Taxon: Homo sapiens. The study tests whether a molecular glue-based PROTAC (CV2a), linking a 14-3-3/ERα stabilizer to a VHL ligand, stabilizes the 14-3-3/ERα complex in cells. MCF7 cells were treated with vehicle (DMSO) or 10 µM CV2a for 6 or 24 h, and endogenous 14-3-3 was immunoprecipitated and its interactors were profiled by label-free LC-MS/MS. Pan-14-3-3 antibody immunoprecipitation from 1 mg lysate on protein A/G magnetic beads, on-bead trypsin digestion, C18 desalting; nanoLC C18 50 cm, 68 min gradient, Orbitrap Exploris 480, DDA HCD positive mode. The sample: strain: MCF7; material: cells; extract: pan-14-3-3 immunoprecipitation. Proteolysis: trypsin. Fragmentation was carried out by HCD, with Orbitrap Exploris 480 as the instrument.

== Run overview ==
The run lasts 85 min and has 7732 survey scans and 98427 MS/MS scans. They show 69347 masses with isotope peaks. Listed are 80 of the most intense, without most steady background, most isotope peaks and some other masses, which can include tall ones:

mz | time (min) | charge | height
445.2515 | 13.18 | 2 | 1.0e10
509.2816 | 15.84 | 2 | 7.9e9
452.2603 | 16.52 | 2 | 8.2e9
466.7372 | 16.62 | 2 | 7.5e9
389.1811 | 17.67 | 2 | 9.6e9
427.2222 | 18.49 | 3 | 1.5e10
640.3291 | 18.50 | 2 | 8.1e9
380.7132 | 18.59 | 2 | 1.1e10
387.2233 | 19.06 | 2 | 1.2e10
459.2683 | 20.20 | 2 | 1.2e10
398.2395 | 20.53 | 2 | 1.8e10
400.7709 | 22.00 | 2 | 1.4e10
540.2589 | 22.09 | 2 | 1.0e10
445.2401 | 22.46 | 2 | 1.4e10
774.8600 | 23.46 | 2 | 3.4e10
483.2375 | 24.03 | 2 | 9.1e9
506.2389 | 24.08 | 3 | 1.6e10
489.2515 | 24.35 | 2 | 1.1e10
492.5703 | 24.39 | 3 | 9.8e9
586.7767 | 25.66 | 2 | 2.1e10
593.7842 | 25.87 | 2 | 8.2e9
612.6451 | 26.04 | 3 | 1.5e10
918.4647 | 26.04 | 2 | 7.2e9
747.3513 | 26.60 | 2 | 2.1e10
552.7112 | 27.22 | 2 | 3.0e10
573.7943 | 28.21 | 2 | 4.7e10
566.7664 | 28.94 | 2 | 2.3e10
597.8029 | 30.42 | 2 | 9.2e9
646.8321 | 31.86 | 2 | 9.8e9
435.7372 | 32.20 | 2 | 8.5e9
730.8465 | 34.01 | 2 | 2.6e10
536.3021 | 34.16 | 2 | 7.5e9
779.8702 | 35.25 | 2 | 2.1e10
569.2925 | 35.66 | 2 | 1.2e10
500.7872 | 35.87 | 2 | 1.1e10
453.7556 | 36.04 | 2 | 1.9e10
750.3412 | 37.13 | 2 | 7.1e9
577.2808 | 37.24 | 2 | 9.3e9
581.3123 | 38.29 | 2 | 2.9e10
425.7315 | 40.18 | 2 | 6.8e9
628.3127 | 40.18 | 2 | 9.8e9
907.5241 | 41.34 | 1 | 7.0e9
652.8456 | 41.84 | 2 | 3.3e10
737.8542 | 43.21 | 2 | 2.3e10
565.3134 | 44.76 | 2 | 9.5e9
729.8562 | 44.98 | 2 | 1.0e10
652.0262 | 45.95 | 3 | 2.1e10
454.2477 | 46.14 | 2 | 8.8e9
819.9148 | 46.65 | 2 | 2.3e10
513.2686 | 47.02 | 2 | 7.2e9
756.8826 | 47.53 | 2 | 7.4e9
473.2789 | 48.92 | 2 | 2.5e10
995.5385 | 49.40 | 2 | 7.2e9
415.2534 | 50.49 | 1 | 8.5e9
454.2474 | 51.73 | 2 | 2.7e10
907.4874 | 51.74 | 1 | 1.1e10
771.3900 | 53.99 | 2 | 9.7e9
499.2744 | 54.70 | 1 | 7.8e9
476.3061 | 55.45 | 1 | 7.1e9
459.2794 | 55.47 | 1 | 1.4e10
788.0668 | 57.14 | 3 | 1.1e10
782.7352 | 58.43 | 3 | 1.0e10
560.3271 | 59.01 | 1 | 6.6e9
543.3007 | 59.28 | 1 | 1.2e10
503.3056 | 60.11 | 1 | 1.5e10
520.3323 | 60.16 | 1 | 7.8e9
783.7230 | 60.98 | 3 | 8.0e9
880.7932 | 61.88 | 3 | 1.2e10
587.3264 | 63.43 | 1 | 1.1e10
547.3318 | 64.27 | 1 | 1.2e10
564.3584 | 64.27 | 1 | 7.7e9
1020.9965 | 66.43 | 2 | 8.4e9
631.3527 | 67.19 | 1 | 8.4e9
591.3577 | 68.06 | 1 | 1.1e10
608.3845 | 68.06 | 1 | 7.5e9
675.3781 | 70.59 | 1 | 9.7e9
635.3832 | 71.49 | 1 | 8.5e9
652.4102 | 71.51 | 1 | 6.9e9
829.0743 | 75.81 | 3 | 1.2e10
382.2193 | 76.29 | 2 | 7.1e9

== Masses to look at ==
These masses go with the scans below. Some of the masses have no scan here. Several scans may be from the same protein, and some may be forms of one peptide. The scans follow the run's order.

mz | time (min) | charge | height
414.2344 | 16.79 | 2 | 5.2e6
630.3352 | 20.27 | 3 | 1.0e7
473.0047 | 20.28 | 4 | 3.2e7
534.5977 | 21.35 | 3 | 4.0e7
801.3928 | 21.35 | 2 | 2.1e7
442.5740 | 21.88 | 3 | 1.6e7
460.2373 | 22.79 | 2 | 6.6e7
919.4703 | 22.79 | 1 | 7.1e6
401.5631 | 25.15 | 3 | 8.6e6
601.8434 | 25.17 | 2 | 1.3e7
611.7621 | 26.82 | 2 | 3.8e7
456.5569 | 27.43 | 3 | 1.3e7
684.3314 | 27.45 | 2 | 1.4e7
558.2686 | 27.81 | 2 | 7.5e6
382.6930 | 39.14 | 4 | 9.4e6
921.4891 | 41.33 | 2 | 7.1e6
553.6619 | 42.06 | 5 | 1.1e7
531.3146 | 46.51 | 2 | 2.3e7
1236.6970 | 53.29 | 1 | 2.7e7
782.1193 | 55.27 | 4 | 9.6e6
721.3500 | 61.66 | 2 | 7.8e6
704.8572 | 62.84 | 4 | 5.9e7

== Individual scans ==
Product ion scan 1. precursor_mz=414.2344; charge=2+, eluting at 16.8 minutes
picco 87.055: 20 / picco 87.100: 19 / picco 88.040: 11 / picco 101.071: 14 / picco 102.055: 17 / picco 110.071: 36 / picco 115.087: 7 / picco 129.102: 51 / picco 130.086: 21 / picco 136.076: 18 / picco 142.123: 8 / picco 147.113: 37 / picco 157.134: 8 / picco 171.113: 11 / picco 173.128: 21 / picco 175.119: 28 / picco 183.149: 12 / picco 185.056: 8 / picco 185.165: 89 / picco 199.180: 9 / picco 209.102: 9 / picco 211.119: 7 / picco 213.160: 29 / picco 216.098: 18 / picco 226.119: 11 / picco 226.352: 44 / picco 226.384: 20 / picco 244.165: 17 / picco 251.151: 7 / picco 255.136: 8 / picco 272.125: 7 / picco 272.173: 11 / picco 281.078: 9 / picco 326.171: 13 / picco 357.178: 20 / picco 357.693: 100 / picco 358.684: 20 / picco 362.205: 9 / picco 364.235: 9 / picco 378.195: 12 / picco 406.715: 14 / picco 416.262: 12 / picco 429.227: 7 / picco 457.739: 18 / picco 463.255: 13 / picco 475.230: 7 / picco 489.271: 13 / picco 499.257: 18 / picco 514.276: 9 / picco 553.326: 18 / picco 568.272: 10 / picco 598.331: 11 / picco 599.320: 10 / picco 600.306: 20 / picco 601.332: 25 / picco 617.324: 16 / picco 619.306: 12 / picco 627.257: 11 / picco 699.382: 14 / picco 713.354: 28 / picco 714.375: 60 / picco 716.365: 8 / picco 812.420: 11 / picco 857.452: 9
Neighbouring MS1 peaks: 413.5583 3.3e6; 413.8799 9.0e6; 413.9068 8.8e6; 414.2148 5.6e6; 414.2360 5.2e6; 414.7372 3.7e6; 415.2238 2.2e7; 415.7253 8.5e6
Assigned peaks: y1 (147.113) | y4 (489.271) | y5 (617.324) | y6 (714.375) | y6++ (357.693) | y1-H2O (129.102) | y1-NH3 (130.086) | y5-H2O (599.320) | a2 (183.149) | int PQNLD (568.272) | immonium N (87.055) | immonium D (88.040) | immonium Q (101.071)
Rank 1: LPQNLDK (very high)
Probably mixed in: IVLGGTTVHNTK [z=3] - b2 (213.160) | y3 (362.205) | y5 (598.331) | y6 (699.382) | y8 (857.452)

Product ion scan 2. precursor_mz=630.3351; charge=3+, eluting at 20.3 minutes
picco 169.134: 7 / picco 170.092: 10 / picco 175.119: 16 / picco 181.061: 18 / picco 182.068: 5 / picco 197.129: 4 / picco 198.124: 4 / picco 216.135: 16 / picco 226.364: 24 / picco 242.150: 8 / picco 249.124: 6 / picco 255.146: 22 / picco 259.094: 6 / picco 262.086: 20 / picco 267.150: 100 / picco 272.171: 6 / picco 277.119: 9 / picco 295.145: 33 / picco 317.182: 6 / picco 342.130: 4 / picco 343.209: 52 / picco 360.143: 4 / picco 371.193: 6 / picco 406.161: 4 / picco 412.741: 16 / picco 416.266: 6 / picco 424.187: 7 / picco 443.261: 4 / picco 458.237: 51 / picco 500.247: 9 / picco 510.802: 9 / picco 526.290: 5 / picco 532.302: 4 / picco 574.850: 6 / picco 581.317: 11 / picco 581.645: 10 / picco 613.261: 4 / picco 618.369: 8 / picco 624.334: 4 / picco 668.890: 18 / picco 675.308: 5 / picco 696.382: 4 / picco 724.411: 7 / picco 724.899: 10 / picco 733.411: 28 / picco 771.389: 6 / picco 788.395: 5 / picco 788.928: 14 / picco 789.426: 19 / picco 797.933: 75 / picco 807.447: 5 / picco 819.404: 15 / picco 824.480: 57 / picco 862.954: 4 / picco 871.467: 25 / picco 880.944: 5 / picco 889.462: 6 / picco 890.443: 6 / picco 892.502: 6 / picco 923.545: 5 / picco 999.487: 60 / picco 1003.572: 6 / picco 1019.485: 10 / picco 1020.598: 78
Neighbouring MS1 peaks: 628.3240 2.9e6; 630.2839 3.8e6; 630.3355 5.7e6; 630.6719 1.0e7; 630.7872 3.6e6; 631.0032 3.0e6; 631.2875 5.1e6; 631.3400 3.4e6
Assigned peaks: y4 (443.261) | y7 (824.480) | y7++ (412.741) | y8 (923.545) | y9 (1020.598) | y9++ (510.802) | y10++ (574.850) | y11++ (618.369) | y12++ (668.890) | y13++ (733.411) | y14++ (797.933) | y15++ (871.467) | y15+++ (581.317) | b2 (295.145) | b3 (424.187) | y7-NH3 (807.447) | y9-NH3 (1003.572) | y13-H2O++ (724.411) | y13-NH3++ (724.899) | y14-H2O++ (788.928) | y14-NH3++ (789.426) | a2 (267.150) | precursor-H2O+++ (624.334) | int PV-CO (169.134) | int PV (197.129) | int SK-H2O (198.124) | int SK (216.135) | int FE-CO (249.124) | int EE (259.094) | int FE (277.119) | int TSK (317.182) | int EET-H2O (342.130) | int EET (360.143) | int FEE (406.161)
Rank 1: FFEETSKPVPQRPAQK (very high)

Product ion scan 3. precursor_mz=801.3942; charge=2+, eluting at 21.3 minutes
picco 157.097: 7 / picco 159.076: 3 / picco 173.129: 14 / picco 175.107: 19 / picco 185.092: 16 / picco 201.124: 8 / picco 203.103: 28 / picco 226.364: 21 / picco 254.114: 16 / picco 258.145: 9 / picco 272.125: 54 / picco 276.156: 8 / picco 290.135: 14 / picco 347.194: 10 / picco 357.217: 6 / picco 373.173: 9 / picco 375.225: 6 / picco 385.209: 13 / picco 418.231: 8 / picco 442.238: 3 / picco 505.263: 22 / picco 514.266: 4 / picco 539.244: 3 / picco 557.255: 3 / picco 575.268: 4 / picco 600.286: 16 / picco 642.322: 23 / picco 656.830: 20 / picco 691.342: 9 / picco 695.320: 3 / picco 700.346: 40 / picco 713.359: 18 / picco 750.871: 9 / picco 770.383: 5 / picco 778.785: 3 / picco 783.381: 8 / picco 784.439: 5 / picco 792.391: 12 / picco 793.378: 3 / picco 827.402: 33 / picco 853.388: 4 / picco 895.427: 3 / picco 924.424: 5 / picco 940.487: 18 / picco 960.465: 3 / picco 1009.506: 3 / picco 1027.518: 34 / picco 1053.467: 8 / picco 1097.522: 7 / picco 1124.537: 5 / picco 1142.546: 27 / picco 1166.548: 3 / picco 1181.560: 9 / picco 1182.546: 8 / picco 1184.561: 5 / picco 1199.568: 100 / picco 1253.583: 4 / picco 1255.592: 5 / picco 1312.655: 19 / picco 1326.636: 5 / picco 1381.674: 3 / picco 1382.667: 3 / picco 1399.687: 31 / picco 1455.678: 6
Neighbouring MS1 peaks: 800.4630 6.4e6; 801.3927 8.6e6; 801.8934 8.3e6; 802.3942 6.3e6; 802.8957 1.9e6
Assigned peaks: y2 (276.156) | y3 (347.194) | y4 (418.231) | y5 (505.263) | y6 (642.322) | y7 (713.359) | y8 (827.402) | y9 (940.487) | y10 (1027.518) | y10++ (514.266) | y11 (1142.546) | y12 (1199.568) | y12++ (600.286) | y13 (1312.655) | y13++ (656.830) | y14 (1399.687) | y14++ (700.346) | y15++ (750.871) | b2 (203.103) | b3 (290.135) | b6 (575.268) | b10 (960.465) | b11 (1097.522) | b12 (1184.561) | b13 (1255.592) | b14 (1326.636) | b15 (1455.678) | y2-H2O (258.145) | y10-H2O (1009.506) | y11-H2O (1124.537) | y12-H2O (1181.560) | y12-NH3 (1182.546) | y14-H2O (1381.674) | y14-NH3 (1382.667) | y14-H2O++ (691.342) | b2-H2O (185.092) | b3-H2O (272.125) | b4-H2O (385.209) | b6-H2O (557.255) | b12-H2O (1166.548) | a2 (175.107) | precursor-H2O++ (792.391) | int SA (159.076) | int SL-CO (173.129) | int SL (201.124) | int SLGD (373.173)
Rank 1: TTSLGDSLNAHSAAEK (very high)

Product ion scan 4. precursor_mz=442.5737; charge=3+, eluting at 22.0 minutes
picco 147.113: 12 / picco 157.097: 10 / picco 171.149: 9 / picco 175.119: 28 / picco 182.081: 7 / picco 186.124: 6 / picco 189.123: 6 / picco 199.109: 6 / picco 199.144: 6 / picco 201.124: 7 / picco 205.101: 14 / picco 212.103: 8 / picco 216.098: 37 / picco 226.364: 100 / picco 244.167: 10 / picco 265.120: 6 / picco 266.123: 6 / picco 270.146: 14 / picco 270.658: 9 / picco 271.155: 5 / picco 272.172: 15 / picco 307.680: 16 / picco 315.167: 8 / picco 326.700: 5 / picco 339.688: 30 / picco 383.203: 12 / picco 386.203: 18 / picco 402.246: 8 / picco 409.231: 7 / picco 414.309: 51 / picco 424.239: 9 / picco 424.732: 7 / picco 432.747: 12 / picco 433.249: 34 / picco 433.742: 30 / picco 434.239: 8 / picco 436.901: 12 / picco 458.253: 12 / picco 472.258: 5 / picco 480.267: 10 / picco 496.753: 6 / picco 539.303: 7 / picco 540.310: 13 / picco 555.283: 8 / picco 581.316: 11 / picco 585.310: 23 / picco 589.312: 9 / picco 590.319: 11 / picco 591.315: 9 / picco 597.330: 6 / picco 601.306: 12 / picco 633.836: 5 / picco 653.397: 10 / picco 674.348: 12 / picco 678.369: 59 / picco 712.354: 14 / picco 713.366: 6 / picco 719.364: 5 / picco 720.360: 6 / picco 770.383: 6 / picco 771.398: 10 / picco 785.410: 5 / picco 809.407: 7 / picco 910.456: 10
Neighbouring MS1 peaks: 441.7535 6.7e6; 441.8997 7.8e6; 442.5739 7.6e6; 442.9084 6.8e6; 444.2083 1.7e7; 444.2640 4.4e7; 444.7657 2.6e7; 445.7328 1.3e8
Assigned peaks: y1 (175.119) | y3 (458.253) | y4++ (307.680) | y7++ (472.258) | y9++ (585.310) | b3 (383.203) | b5 (597.330) | b6 (712.354) | precursor-NH3+++ (436.901)
Rank 1: RPELTDRPWR (high)

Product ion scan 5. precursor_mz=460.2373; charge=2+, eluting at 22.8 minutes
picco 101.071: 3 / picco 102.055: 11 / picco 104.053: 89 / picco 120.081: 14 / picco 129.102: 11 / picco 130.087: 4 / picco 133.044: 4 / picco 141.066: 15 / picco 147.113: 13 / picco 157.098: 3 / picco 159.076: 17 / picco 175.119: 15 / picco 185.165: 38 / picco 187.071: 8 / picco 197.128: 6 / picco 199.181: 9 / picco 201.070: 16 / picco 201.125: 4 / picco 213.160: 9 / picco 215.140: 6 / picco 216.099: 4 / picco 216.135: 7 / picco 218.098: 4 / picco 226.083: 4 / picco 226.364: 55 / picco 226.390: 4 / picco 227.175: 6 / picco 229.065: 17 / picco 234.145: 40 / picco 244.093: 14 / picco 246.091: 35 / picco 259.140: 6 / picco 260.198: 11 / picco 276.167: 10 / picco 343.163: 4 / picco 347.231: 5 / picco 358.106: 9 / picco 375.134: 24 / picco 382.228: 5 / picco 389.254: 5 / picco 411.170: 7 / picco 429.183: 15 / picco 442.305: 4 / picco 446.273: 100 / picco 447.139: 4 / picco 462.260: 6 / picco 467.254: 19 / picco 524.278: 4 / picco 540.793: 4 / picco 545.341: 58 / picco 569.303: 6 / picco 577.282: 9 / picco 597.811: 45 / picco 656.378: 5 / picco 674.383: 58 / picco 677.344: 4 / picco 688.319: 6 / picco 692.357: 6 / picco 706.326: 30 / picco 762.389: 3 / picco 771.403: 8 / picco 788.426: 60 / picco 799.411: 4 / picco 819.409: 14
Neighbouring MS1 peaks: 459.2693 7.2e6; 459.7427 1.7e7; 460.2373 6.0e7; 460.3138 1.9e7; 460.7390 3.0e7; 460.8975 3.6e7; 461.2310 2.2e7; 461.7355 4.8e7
Assigned peaks: y1 (175.119) | y2 (276.167) | y3 (389.254) | y4 (446.273) | y5 (545.341) | y6 (674.383) | y7 (788.426) | b2 (246.091) | b3 (375.134) | y2-NH3 (259.140) | y6-H2O (656.378) | y7-NH3 (771.403) | b2-NH3 (229.065) | b3-NH3 (358.106) | a2 (218.098) | int VG-CO (129.102) | int VG (157.098) | int LT-H2O (197.128) | int LT (215.140) | int NE-CO (216.099) | int NE-H2O (226.083) | int NE (244.093) | int NEV (343.163) | immonium E (102.055) | immonium M (104.053)
Rank 1: MNEVGLTR (very high)

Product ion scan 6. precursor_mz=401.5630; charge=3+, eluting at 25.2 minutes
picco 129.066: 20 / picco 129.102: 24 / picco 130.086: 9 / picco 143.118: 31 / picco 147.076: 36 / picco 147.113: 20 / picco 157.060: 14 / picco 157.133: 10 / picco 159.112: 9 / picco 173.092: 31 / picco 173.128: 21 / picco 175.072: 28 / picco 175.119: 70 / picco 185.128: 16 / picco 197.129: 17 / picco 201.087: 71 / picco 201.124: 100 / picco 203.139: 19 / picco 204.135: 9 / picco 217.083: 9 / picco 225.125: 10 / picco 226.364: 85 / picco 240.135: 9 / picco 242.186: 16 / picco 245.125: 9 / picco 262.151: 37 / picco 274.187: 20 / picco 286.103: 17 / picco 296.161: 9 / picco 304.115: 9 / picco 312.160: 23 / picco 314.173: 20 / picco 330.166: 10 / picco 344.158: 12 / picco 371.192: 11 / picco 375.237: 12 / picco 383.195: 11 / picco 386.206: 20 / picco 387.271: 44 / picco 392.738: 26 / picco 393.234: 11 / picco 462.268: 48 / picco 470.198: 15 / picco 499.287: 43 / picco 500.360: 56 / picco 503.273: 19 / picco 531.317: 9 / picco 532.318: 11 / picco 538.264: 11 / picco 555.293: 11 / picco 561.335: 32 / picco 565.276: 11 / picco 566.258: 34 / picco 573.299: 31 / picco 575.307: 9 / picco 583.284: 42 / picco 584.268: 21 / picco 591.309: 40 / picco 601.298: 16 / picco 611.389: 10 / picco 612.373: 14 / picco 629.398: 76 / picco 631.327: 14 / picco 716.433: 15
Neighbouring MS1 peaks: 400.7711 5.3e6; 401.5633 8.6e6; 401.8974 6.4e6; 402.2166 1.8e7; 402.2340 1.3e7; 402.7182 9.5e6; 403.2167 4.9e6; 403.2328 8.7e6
Assigned peaks: y1 (175.119) | y2 (262.151) | y3 (375.237) | y4 (462.268) | y5 (591.309) | y5++ (296.161) | b3 (386.206) | b4 (499.287) | b5 (612.373) | y2-NH3 (245.125) | y5-H2O (573.299) | b2-NH3 (240.135) | int IES (330.166) | int QEL (371.192)
Rank 1: KQELIESISR (very high)
Probably mixed in: SSELLVR [z=2] - b2 (175.072) | y2 (274.187) | b3 (304.115) | y3 (387.271) | y4 (500.360) | y5 (629.398) | y6 (716.433)

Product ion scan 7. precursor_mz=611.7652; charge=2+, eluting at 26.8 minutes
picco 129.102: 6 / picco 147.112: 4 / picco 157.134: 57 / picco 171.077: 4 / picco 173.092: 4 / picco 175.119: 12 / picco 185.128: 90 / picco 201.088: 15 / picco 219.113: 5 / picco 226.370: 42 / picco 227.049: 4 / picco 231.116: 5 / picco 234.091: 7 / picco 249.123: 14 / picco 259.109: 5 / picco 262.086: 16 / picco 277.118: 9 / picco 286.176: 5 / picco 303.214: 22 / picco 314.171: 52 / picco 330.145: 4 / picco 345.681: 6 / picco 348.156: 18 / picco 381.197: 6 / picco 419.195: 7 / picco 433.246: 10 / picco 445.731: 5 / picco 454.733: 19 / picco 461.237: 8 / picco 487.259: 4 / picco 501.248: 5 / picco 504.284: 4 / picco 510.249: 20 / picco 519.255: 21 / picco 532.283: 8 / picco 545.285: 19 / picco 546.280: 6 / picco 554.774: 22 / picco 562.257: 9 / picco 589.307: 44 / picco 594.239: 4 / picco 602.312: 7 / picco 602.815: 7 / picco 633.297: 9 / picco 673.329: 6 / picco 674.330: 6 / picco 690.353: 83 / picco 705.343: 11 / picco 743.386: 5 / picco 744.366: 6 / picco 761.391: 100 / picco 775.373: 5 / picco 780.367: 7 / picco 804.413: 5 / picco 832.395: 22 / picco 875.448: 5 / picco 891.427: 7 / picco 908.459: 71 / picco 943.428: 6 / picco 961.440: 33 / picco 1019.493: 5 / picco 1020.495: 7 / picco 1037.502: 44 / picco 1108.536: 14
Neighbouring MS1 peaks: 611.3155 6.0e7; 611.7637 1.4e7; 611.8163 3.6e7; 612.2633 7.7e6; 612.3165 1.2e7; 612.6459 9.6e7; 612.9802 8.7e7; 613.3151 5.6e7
Assigned peaks: y1 (175.119) | y4 (545.285) | y5 (674.330) | y6 (775.373) | y7 (832.395) | y8 (961.440) | b2 (262.086) | y8-H2O (943.428) | a2 (234.091)
Rank 1: TC(cam)EGTEPWSR (high)

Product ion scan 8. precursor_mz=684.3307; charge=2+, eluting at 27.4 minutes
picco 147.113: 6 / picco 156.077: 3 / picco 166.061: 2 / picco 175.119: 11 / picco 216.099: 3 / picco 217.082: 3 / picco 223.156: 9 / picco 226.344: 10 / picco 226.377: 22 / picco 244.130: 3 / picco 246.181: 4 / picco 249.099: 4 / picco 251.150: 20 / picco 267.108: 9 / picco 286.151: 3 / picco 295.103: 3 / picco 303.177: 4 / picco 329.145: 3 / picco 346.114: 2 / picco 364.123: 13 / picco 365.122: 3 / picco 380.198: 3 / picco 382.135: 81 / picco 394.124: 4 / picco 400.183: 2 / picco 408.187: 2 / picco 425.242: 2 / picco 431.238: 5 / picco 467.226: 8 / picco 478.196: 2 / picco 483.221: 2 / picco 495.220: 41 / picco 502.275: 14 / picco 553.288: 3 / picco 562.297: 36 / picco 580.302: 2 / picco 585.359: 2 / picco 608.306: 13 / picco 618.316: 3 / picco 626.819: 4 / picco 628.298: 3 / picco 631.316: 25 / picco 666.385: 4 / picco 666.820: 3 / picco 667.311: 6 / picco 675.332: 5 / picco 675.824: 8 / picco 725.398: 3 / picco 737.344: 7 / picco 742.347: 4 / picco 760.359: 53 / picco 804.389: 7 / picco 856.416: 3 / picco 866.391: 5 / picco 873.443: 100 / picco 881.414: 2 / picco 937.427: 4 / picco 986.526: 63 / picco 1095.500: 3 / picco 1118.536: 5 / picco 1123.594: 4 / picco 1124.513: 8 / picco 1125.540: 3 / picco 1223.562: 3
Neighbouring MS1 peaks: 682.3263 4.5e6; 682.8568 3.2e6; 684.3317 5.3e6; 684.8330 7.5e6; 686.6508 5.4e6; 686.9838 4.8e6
Assigned peaks: y1 (175.119) | y2 (303.177) | y3 (431.238) | y4 (502.275) | y5 (631.316) | y6 (760.359) | y7 (873.443) | y8 (986.526) | y9 (1123.594) | y9++ (562.297) | y10++ (626.819) | b3 (382.135) | b4 (495.220) | b5 (608.306) | b6 (737.344) | b7 (866.391) | b8 (937.427) | y2-NH3 (286.151) | y6-H2O (742.347) | y7-NH3 (856.416) | y9-H2O++ (553.288) | b3-H2O (364.123) | a2 (217.082) | a4 (467.226) | precursor-H2O++ (675.332) | precursor-NH3++ (675.824) | int HL-CO (223.156) | int EH-H2O (249.099) | int HL (251.150) | int EH (267.108) | int EAQ (329.145)
Rank 1: DEHLLEEAQQR (very high)

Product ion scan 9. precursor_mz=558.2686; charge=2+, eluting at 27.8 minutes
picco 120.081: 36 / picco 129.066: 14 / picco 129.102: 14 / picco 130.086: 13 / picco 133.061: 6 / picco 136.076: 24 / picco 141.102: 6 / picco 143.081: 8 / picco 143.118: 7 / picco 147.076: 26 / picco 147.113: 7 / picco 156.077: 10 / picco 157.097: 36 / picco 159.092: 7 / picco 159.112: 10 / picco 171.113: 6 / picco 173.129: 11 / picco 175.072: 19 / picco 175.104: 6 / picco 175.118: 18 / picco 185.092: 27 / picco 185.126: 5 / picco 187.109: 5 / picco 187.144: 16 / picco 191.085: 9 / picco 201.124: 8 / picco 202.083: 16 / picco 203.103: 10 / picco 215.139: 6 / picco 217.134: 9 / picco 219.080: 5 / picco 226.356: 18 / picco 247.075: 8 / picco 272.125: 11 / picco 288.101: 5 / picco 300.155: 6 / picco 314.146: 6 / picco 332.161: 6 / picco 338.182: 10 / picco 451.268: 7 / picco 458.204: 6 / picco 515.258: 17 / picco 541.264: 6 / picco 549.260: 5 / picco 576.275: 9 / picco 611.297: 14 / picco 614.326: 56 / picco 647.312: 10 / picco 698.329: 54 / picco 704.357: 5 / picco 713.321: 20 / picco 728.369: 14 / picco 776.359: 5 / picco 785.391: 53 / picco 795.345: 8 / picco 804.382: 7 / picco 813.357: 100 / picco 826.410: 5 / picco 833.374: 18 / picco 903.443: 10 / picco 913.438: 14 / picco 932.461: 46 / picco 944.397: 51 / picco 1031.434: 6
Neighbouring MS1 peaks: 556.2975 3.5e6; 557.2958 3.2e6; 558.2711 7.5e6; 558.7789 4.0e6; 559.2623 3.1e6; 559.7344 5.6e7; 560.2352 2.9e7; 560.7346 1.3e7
Compared with scan 3, the neutral mass is about 486.25 Da lighter. Shared peaks include that scan's b2. Moved by the same mass: scan 3's y6 to 156.077 (y1 here), y12 to 713.321 (y7 here), y13 to 826.410 (y8 here), y14 to 913.438 (y9 here).
Assigned peaks: y1 (156.077) | y7 (713.321) | y8 (826.410) | y9 (913.438) | b2 (203.103) | b2-H2O (185.092) | b3-H2O (272.125) | a2 (175.104) | precursor-H2O++ (549.260)
Rank 1: TTSLGDSLNAH (high)

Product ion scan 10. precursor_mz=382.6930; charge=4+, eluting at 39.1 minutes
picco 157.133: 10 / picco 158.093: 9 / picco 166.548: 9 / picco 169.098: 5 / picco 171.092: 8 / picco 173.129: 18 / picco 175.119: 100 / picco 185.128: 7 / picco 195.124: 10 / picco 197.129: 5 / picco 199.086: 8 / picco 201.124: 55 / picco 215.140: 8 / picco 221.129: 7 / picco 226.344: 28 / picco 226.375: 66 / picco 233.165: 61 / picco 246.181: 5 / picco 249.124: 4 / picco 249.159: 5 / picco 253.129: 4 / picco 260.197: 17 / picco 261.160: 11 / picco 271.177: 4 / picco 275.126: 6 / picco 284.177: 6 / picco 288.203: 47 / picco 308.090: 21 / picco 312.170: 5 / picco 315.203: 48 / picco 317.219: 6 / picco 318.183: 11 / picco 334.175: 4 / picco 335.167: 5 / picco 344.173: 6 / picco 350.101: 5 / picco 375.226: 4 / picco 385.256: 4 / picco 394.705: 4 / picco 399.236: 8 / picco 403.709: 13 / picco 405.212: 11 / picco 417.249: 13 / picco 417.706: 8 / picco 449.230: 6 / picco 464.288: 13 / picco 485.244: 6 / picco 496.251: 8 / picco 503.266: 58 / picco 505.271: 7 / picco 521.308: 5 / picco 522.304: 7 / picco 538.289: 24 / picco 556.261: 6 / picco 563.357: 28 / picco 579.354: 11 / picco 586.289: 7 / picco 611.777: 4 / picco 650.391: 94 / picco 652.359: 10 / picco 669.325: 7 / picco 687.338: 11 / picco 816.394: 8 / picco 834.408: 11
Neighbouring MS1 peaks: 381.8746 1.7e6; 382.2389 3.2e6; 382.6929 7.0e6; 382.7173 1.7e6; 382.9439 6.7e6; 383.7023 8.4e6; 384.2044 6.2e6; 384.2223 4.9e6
Assigned peaks: no assignments
Rank 1: no reliable match

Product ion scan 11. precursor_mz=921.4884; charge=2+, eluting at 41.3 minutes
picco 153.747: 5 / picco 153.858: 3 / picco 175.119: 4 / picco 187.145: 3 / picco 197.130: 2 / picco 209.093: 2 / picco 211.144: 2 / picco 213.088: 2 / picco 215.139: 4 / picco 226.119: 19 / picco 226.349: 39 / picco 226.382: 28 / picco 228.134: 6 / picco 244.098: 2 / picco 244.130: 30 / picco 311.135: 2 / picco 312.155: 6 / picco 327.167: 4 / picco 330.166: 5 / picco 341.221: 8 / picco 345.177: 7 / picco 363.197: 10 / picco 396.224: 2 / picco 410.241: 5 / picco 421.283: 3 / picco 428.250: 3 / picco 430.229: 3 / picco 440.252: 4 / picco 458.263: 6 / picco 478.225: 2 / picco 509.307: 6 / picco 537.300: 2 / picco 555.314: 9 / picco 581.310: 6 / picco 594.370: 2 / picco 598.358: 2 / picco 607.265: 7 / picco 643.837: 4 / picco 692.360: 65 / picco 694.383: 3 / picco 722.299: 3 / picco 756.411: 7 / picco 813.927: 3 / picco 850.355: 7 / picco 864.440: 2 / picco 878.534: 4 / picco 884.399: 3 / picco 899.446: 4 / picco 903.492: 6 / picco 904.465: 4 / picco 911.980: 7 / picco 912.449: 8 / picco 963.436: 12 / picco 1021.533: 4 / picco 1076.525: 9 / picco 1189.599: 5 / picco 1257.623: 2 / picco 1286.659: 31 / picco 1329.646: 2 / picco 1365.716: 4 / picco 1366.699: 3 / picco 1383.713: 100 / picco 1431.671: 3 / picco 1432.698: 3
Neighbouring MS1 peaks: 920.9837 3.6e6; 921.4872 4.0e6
Assigned peaks: y1 (175.119) | y3 (363.197) | y4 (478.225) | y5 (607.265) | y6 (722.299) | y7 (850.355) | y8 (963.436) | y9 (1076.525) | y10 (1189.599) | y11 (1286.659) | y11++ (643.837) | y12 (1383.713) | y12++ (692.360) | y13++ (756.411) | y14++ (813.927) | y15++ (864.440) | b2 (215.139) | b3 (330.166) | b4 (458.263) | b5 (555.314) | b8 (878.534) | y12-H2O (1365.716) | y12-NH3 (1366.699) | b2-H2O (197.130) | b3-H2O (312.155) | b4-H2O (440.252) | b5-H2O (537.300) | a2 (187.145) | precursor-H2O++ (911.980) | int PL (211.144) | int DK (244.130) | int TDK-H2O (327.167) | int TDK (345.177) | int PPLL (421.283)
Rank 1: LTDKPPLLIQDEDSTR at M+1 (very high)

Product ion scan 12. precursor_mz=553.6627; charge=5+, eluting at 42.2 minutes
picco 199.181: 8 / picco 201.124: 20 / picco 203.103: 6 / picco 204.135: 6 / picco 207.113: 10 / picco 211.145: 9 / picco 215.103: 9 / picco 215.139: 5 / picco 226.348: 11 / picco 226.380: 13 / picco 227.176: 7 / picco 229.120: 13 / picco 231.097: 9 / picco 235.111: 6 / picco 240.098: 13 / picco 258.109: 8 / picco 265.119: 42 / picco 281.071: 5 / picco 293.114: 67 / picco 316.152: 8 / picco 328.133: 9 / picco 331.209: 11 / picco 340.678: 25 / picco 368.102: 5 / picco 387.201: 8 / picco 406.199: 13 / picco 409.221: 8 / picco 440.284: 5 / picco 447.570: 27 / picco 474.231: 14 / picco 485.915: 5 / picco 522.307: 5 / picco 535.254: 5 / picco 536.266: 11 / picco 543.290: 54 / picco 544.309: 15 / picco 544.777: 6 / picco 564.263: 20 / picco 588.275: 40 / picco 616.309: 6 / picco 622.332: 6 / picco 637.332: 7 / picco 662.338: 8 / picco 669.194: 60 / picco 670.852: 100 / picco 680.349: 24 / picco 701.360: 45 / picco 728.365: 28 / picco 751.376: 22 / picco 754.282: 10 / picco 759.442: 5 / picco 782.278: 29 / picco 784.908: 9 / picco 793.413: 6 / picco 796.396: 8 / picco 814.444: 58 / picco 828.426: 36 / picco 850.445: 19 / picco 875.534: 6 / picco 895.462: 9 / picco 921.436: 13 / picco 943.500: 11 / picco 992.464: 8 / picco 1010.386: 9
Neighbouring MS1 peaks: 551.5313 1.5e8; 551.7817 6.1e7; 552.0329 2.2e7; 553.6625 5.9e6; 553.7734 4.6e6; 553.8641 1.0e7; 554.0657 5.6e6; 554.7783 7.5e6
Assigned peaks: y11++ (670.852) | y11+++ (447.570) | y12++ (728.365) | y12+++ (485.915) | y13++ (784.908) | y14++ (828.426) | b2 (281.071) | b3 (368.102) | b6 (669.194) | b7 (782.278) | b9 (1010.386) | y11-NH3++ (662.338) | a7 (754.282) | int SLD (316.152)
Rank 1: C(pyrocam)HSADDILDVSLDPQERPQHVHGR (low)

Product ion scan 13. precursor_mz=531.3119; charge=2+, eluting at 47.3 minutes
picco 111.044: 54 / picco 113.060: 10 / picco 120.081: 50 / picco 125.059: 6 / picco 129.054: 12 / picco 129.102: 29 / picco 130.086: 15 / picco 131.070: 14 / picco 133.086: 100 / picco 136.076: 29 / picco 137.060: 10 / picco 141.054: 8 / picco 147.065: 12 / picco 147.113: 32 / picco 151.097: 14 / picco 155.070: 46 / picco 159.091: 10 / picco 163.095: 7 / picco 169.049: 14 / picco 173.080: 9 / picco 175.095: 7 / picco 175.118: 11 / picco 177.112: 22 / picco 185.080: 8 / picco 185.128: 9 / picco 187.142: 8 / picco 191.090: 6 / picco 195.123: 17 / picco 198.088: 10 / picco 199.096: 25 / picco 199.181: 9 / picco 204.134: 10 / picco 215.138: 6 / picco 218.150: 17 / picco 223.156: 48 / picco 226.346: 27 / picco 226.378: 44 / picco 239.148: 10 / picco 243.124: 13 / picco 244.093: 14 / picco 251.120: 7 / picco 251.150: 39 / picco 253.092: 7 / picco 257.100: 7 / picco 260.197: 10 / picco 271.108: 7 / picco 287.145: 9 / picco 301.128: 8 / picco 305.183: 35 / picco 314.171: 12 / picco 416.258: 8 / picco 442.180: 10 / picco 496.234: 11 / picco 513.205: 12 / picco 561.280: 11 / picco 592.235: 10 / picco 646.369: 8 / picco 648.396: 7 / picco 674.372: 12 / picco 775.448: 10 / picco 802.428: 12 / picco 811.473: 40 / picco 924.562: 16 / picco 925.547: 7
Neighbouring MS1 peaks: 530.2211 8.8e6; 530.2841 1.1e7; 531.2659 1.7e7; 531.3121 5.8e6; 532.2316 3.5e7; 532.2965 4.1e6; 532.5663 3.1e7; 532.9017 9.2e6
Assigned peaks: y1 (147.113) | y2 (260.197) | y5 (648.396) | y6 (811.473) | y7 (924.562) | b2 (251.150) | b4 (561.280) | b5 (674.372) | b6 (802.428) | y1-H2O (129.102) | y1-NH3 (130.086) | a2 (223.156) | a5 (646.369) | immonium F (120.081) | immonium Y (136.076)
Rank 1: HLYFLQLK (very high)

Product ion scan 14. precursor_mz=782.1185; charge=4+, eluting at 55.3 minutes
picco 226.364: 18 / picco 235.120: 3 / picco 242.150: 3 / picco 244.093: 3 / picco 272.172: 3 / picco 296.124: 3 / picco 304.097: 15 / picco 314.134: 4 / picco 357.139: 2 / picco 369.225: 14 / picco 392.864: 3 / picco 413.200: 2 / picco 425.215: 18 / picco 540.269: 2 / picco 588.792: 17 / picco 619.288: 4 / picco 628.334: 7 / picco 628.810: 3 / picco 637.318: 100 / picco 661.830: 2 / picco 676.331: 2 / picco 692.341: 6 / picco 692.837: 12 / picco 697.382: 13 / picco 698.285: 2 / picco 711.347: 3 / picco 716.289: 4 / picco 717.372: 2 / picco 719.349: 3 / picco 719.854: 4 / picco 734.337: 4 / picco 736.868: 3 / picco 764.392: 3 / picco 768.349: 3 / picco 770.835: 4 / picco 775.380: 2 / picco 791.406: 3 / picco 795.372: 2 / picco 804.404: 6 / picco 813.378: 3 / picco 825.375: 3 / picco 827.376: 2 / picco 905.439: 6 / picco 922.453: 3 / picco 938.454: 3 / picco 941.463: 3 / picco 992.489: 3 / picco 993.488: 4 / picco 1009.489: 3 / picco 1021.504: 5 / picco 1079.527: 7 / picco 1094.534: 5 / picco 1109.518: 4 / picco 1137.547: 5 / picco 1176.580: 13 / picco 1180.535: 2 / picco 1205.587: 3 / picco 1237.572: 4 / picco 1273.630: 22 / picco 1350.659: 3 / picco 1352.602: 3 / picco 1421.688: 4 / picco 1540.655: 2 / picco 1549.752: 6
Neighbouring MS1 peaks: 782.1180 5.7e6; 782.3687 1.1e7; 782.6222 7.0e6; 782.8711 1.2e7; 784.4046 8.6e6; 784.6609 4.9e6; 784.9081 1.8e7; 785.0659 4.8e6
Assigned peaks: y2 (272.172) | y3 (369.225) | y7 (717.372) | y8 (804.404) | y10 (992.489) | y11 (1079.527) | y11++ (540.269) | y12 (1176.580) | y12++ (588.792) | y12+++ (392.864) | y13 (1273.630) | y13++ (637.318) | y13+++ (425.215) | y15++ (736.868) | y23++ (1205.587) | y27+++ (941.463) | b3 (304.097) | b7 (716.289) | b14 (1540.655) | b14++ (770.835) | b15++ (827.376) | y13-NH3++ (628.810) | y14-H2O++ (692.341) | y14-NH3++ (692.837) | b7-H2O (698.285) | int PH (235.120) | int AGL (242.150) | int PDT-H2O (296.124) | int PDT (314.134) | int PHFWEA (768.349)
Rank 1: MGDPDTVPHFWEAGLAQPPSSTSGGPHPPR (high)

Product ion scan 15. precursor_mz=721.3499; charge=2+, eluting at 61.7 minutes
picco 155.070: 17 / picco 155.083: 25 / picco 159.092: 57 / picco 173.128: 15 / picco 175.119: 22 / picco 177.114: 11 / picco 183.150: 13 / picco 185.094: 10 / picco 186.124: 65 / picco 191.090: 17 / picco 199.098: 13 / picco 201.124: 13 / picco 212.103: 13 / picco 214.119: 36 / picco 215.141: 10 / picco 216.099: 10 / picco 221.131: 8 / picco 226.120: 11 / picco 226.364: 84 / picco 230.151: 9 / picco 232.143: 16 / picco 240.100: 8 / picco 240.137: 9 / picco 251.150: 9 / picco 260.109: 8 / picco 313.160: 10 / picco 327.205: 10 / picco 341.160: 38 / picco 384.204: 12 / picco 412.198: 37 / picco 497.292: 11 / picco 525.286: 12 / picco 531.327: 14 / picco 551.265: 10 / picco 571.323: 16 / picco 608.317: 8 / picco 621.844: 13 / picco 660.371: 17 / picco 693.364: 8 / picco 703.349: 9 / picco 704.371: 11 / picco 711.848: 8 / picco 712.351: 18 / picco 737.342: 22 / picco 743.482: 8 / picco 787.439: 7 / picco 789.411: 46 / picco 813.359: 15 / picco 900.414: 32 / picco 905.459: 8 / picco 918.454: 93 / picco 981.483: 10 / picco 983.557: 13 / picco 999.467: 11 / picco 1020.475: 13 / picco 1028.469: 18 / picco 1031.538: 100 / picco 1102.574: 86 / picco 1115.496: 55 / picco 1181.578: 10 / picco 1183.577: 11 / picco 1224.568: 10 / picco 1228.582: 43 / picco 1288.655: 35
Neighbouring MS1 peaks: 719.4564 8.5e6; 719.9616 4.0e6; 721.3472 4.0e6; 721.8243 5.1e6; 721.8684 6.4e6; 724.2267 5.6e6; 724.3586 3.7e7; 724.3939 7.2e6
Assigned peaks: y1 (175.119) | y5 (551.265) | y6 (737.342) | y7 (900.414) | y8 (1028.469) | y9 (1115.496) | y10 (1228.582) | b2 (214.119) | b3 (327.205) | a2 (186.124) | precursor-H2O++ (712.351) | immonium W (159.092)
Rank 1: NVLSQYWTMGSR (very high)
Probably mixed in: GPWALEEESLVGR [z=2] - b2 (155.083) | y2 (232.143) | b3 (341.160) | b4 (412.198) | b5 (525.286) | y5 (531.327) | y6 (660.371) | y7 (789.411) | y8 (918.454) | y9 (1031.538) | y10 (1102.574) | y11 (1288.655)

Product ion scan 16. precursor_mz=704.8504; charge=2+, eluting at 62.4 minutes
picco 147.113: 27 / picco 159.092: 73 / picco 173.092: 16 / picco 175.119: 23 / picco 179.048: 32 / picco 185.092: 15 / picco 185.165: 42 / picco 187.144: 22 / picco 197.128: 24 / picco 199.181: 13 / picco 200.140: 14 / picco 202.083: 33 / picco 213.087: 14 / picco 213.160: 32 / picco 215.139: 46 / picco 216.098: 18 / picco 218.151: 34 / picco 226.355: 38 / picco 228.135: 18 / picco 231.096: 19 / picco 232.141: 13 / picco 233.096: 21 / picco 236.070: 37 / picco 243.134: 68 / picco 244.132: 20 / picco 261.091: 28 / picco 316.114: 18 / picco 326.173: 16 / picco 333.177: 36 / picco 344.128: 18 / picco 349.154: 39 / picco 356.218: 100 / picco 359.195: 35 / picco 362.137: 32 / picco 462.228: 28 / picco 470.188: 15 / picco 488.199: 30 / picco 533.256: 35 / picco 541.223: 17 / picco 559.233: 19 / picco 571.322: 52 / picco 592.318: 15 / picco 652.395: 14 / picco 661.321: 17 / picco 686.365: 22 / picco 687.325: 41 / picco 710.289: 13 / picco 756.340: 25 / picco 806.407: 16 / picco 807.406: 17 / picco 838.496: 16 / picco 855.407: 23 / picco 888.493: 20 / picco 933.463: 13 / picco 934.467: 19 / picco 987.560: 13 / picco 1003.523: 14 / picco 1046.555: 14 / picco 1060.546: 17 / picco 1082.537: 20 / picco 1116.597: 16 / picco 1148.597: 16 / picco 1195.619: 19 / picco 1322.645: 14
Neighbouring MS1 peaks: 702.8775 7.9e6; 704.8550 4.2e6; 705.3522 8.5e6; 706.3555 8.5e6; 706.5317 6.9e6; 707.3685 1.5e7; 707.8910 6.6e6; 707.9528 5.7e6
Assigned peaks: y1 (147.113) | y3 (359.195) | y6 (807.406) | y8 (1003.523) | y9 (1060.546) | b2 (202.083) | b3 (349.154) | y2-H2O (244.132) | immonium W (159.092)
Rank 1: SNFGPVWYVPDK (very high)

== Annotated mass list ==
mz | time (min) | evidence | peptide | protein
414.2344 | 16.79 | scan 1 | LPQNLDK | PTPN3
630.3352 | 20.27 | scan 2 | FFEETSKPVPQRPAQK | SHROOM2
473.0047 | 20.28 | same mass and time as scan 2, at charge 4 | FFEETSKPVPQRPAQK | SHROOM2
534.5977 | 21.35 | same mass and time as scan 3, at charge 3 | TTSLGDSLNAHSAAEK | SHROOM2
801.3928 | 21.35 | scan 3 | TTSLGDSLNAHSAAEK | SHROOM2
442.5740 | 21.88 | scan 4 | RPELTDRPWR | SHROOM2
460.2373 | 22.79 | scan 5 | MNEVGLTR | SHROOM2
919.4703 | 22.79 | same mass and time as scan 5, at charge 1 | MNEVGLTR | SHROOM2
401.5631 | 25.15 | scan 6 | KQELIESISR | SHROOM2
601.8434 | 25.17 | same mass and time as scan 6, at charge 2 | KQELIESISR | SHROOM2
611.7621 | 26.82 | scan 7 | TC(cam)EGTEPWSR | SHROOM2
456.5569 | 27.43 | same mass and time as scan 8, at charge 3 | DEHLLEEAQQR | SHROOM2
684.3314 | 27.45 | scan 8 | DEHLLEEAQQR | SHROOM2
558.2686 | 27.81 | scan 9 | TTSLGDSLNAH | SHROOM2
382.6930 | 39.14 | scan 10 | unassigned | -
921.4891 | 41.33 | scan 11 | LTDKPPLLIQDEDSTR at M+1 | SHROOM2
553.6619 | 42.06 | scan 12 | C(pyrocam)HSADDILDVSLDPQERPQHVHGR (only a guess) | SHROOM2, if the peptide is right
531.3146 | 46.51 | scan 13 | HLYFLQLK | PTPN3
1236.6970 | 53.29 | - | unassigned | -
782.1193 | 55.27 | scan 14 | MGDPDTVPHFWEAGLAQPPSSTSGGPHPPR | SHROOM2
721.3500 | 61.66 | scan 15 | NVLSQYWTMGSR | PTPN3
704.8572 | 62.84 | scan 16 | SNFGPVWYVPDK | SHROOM2

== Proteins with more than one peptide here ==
- Scans 1, 13 and 15: 3 peptides of Tyrosine-protein phosphatase non-receptor type 3 (PTPN3, P26045). These scans cover residues 124-131, 319-330 and 667-673 of its 913 residues.
- Scans 2, 3, 4, 5, 6, 7, 8, 9, 11, 14 and 16: 11 peptides of Protein Shroom2 (SHROOM2, Q13796). These scans cover residues 296-307, 362-371, 718-747, 769-776, 800-815, 835-860, 1181-1196, 1354-1364 and 1437-1446 of its 1616 residues. Scan 12 may belong here too.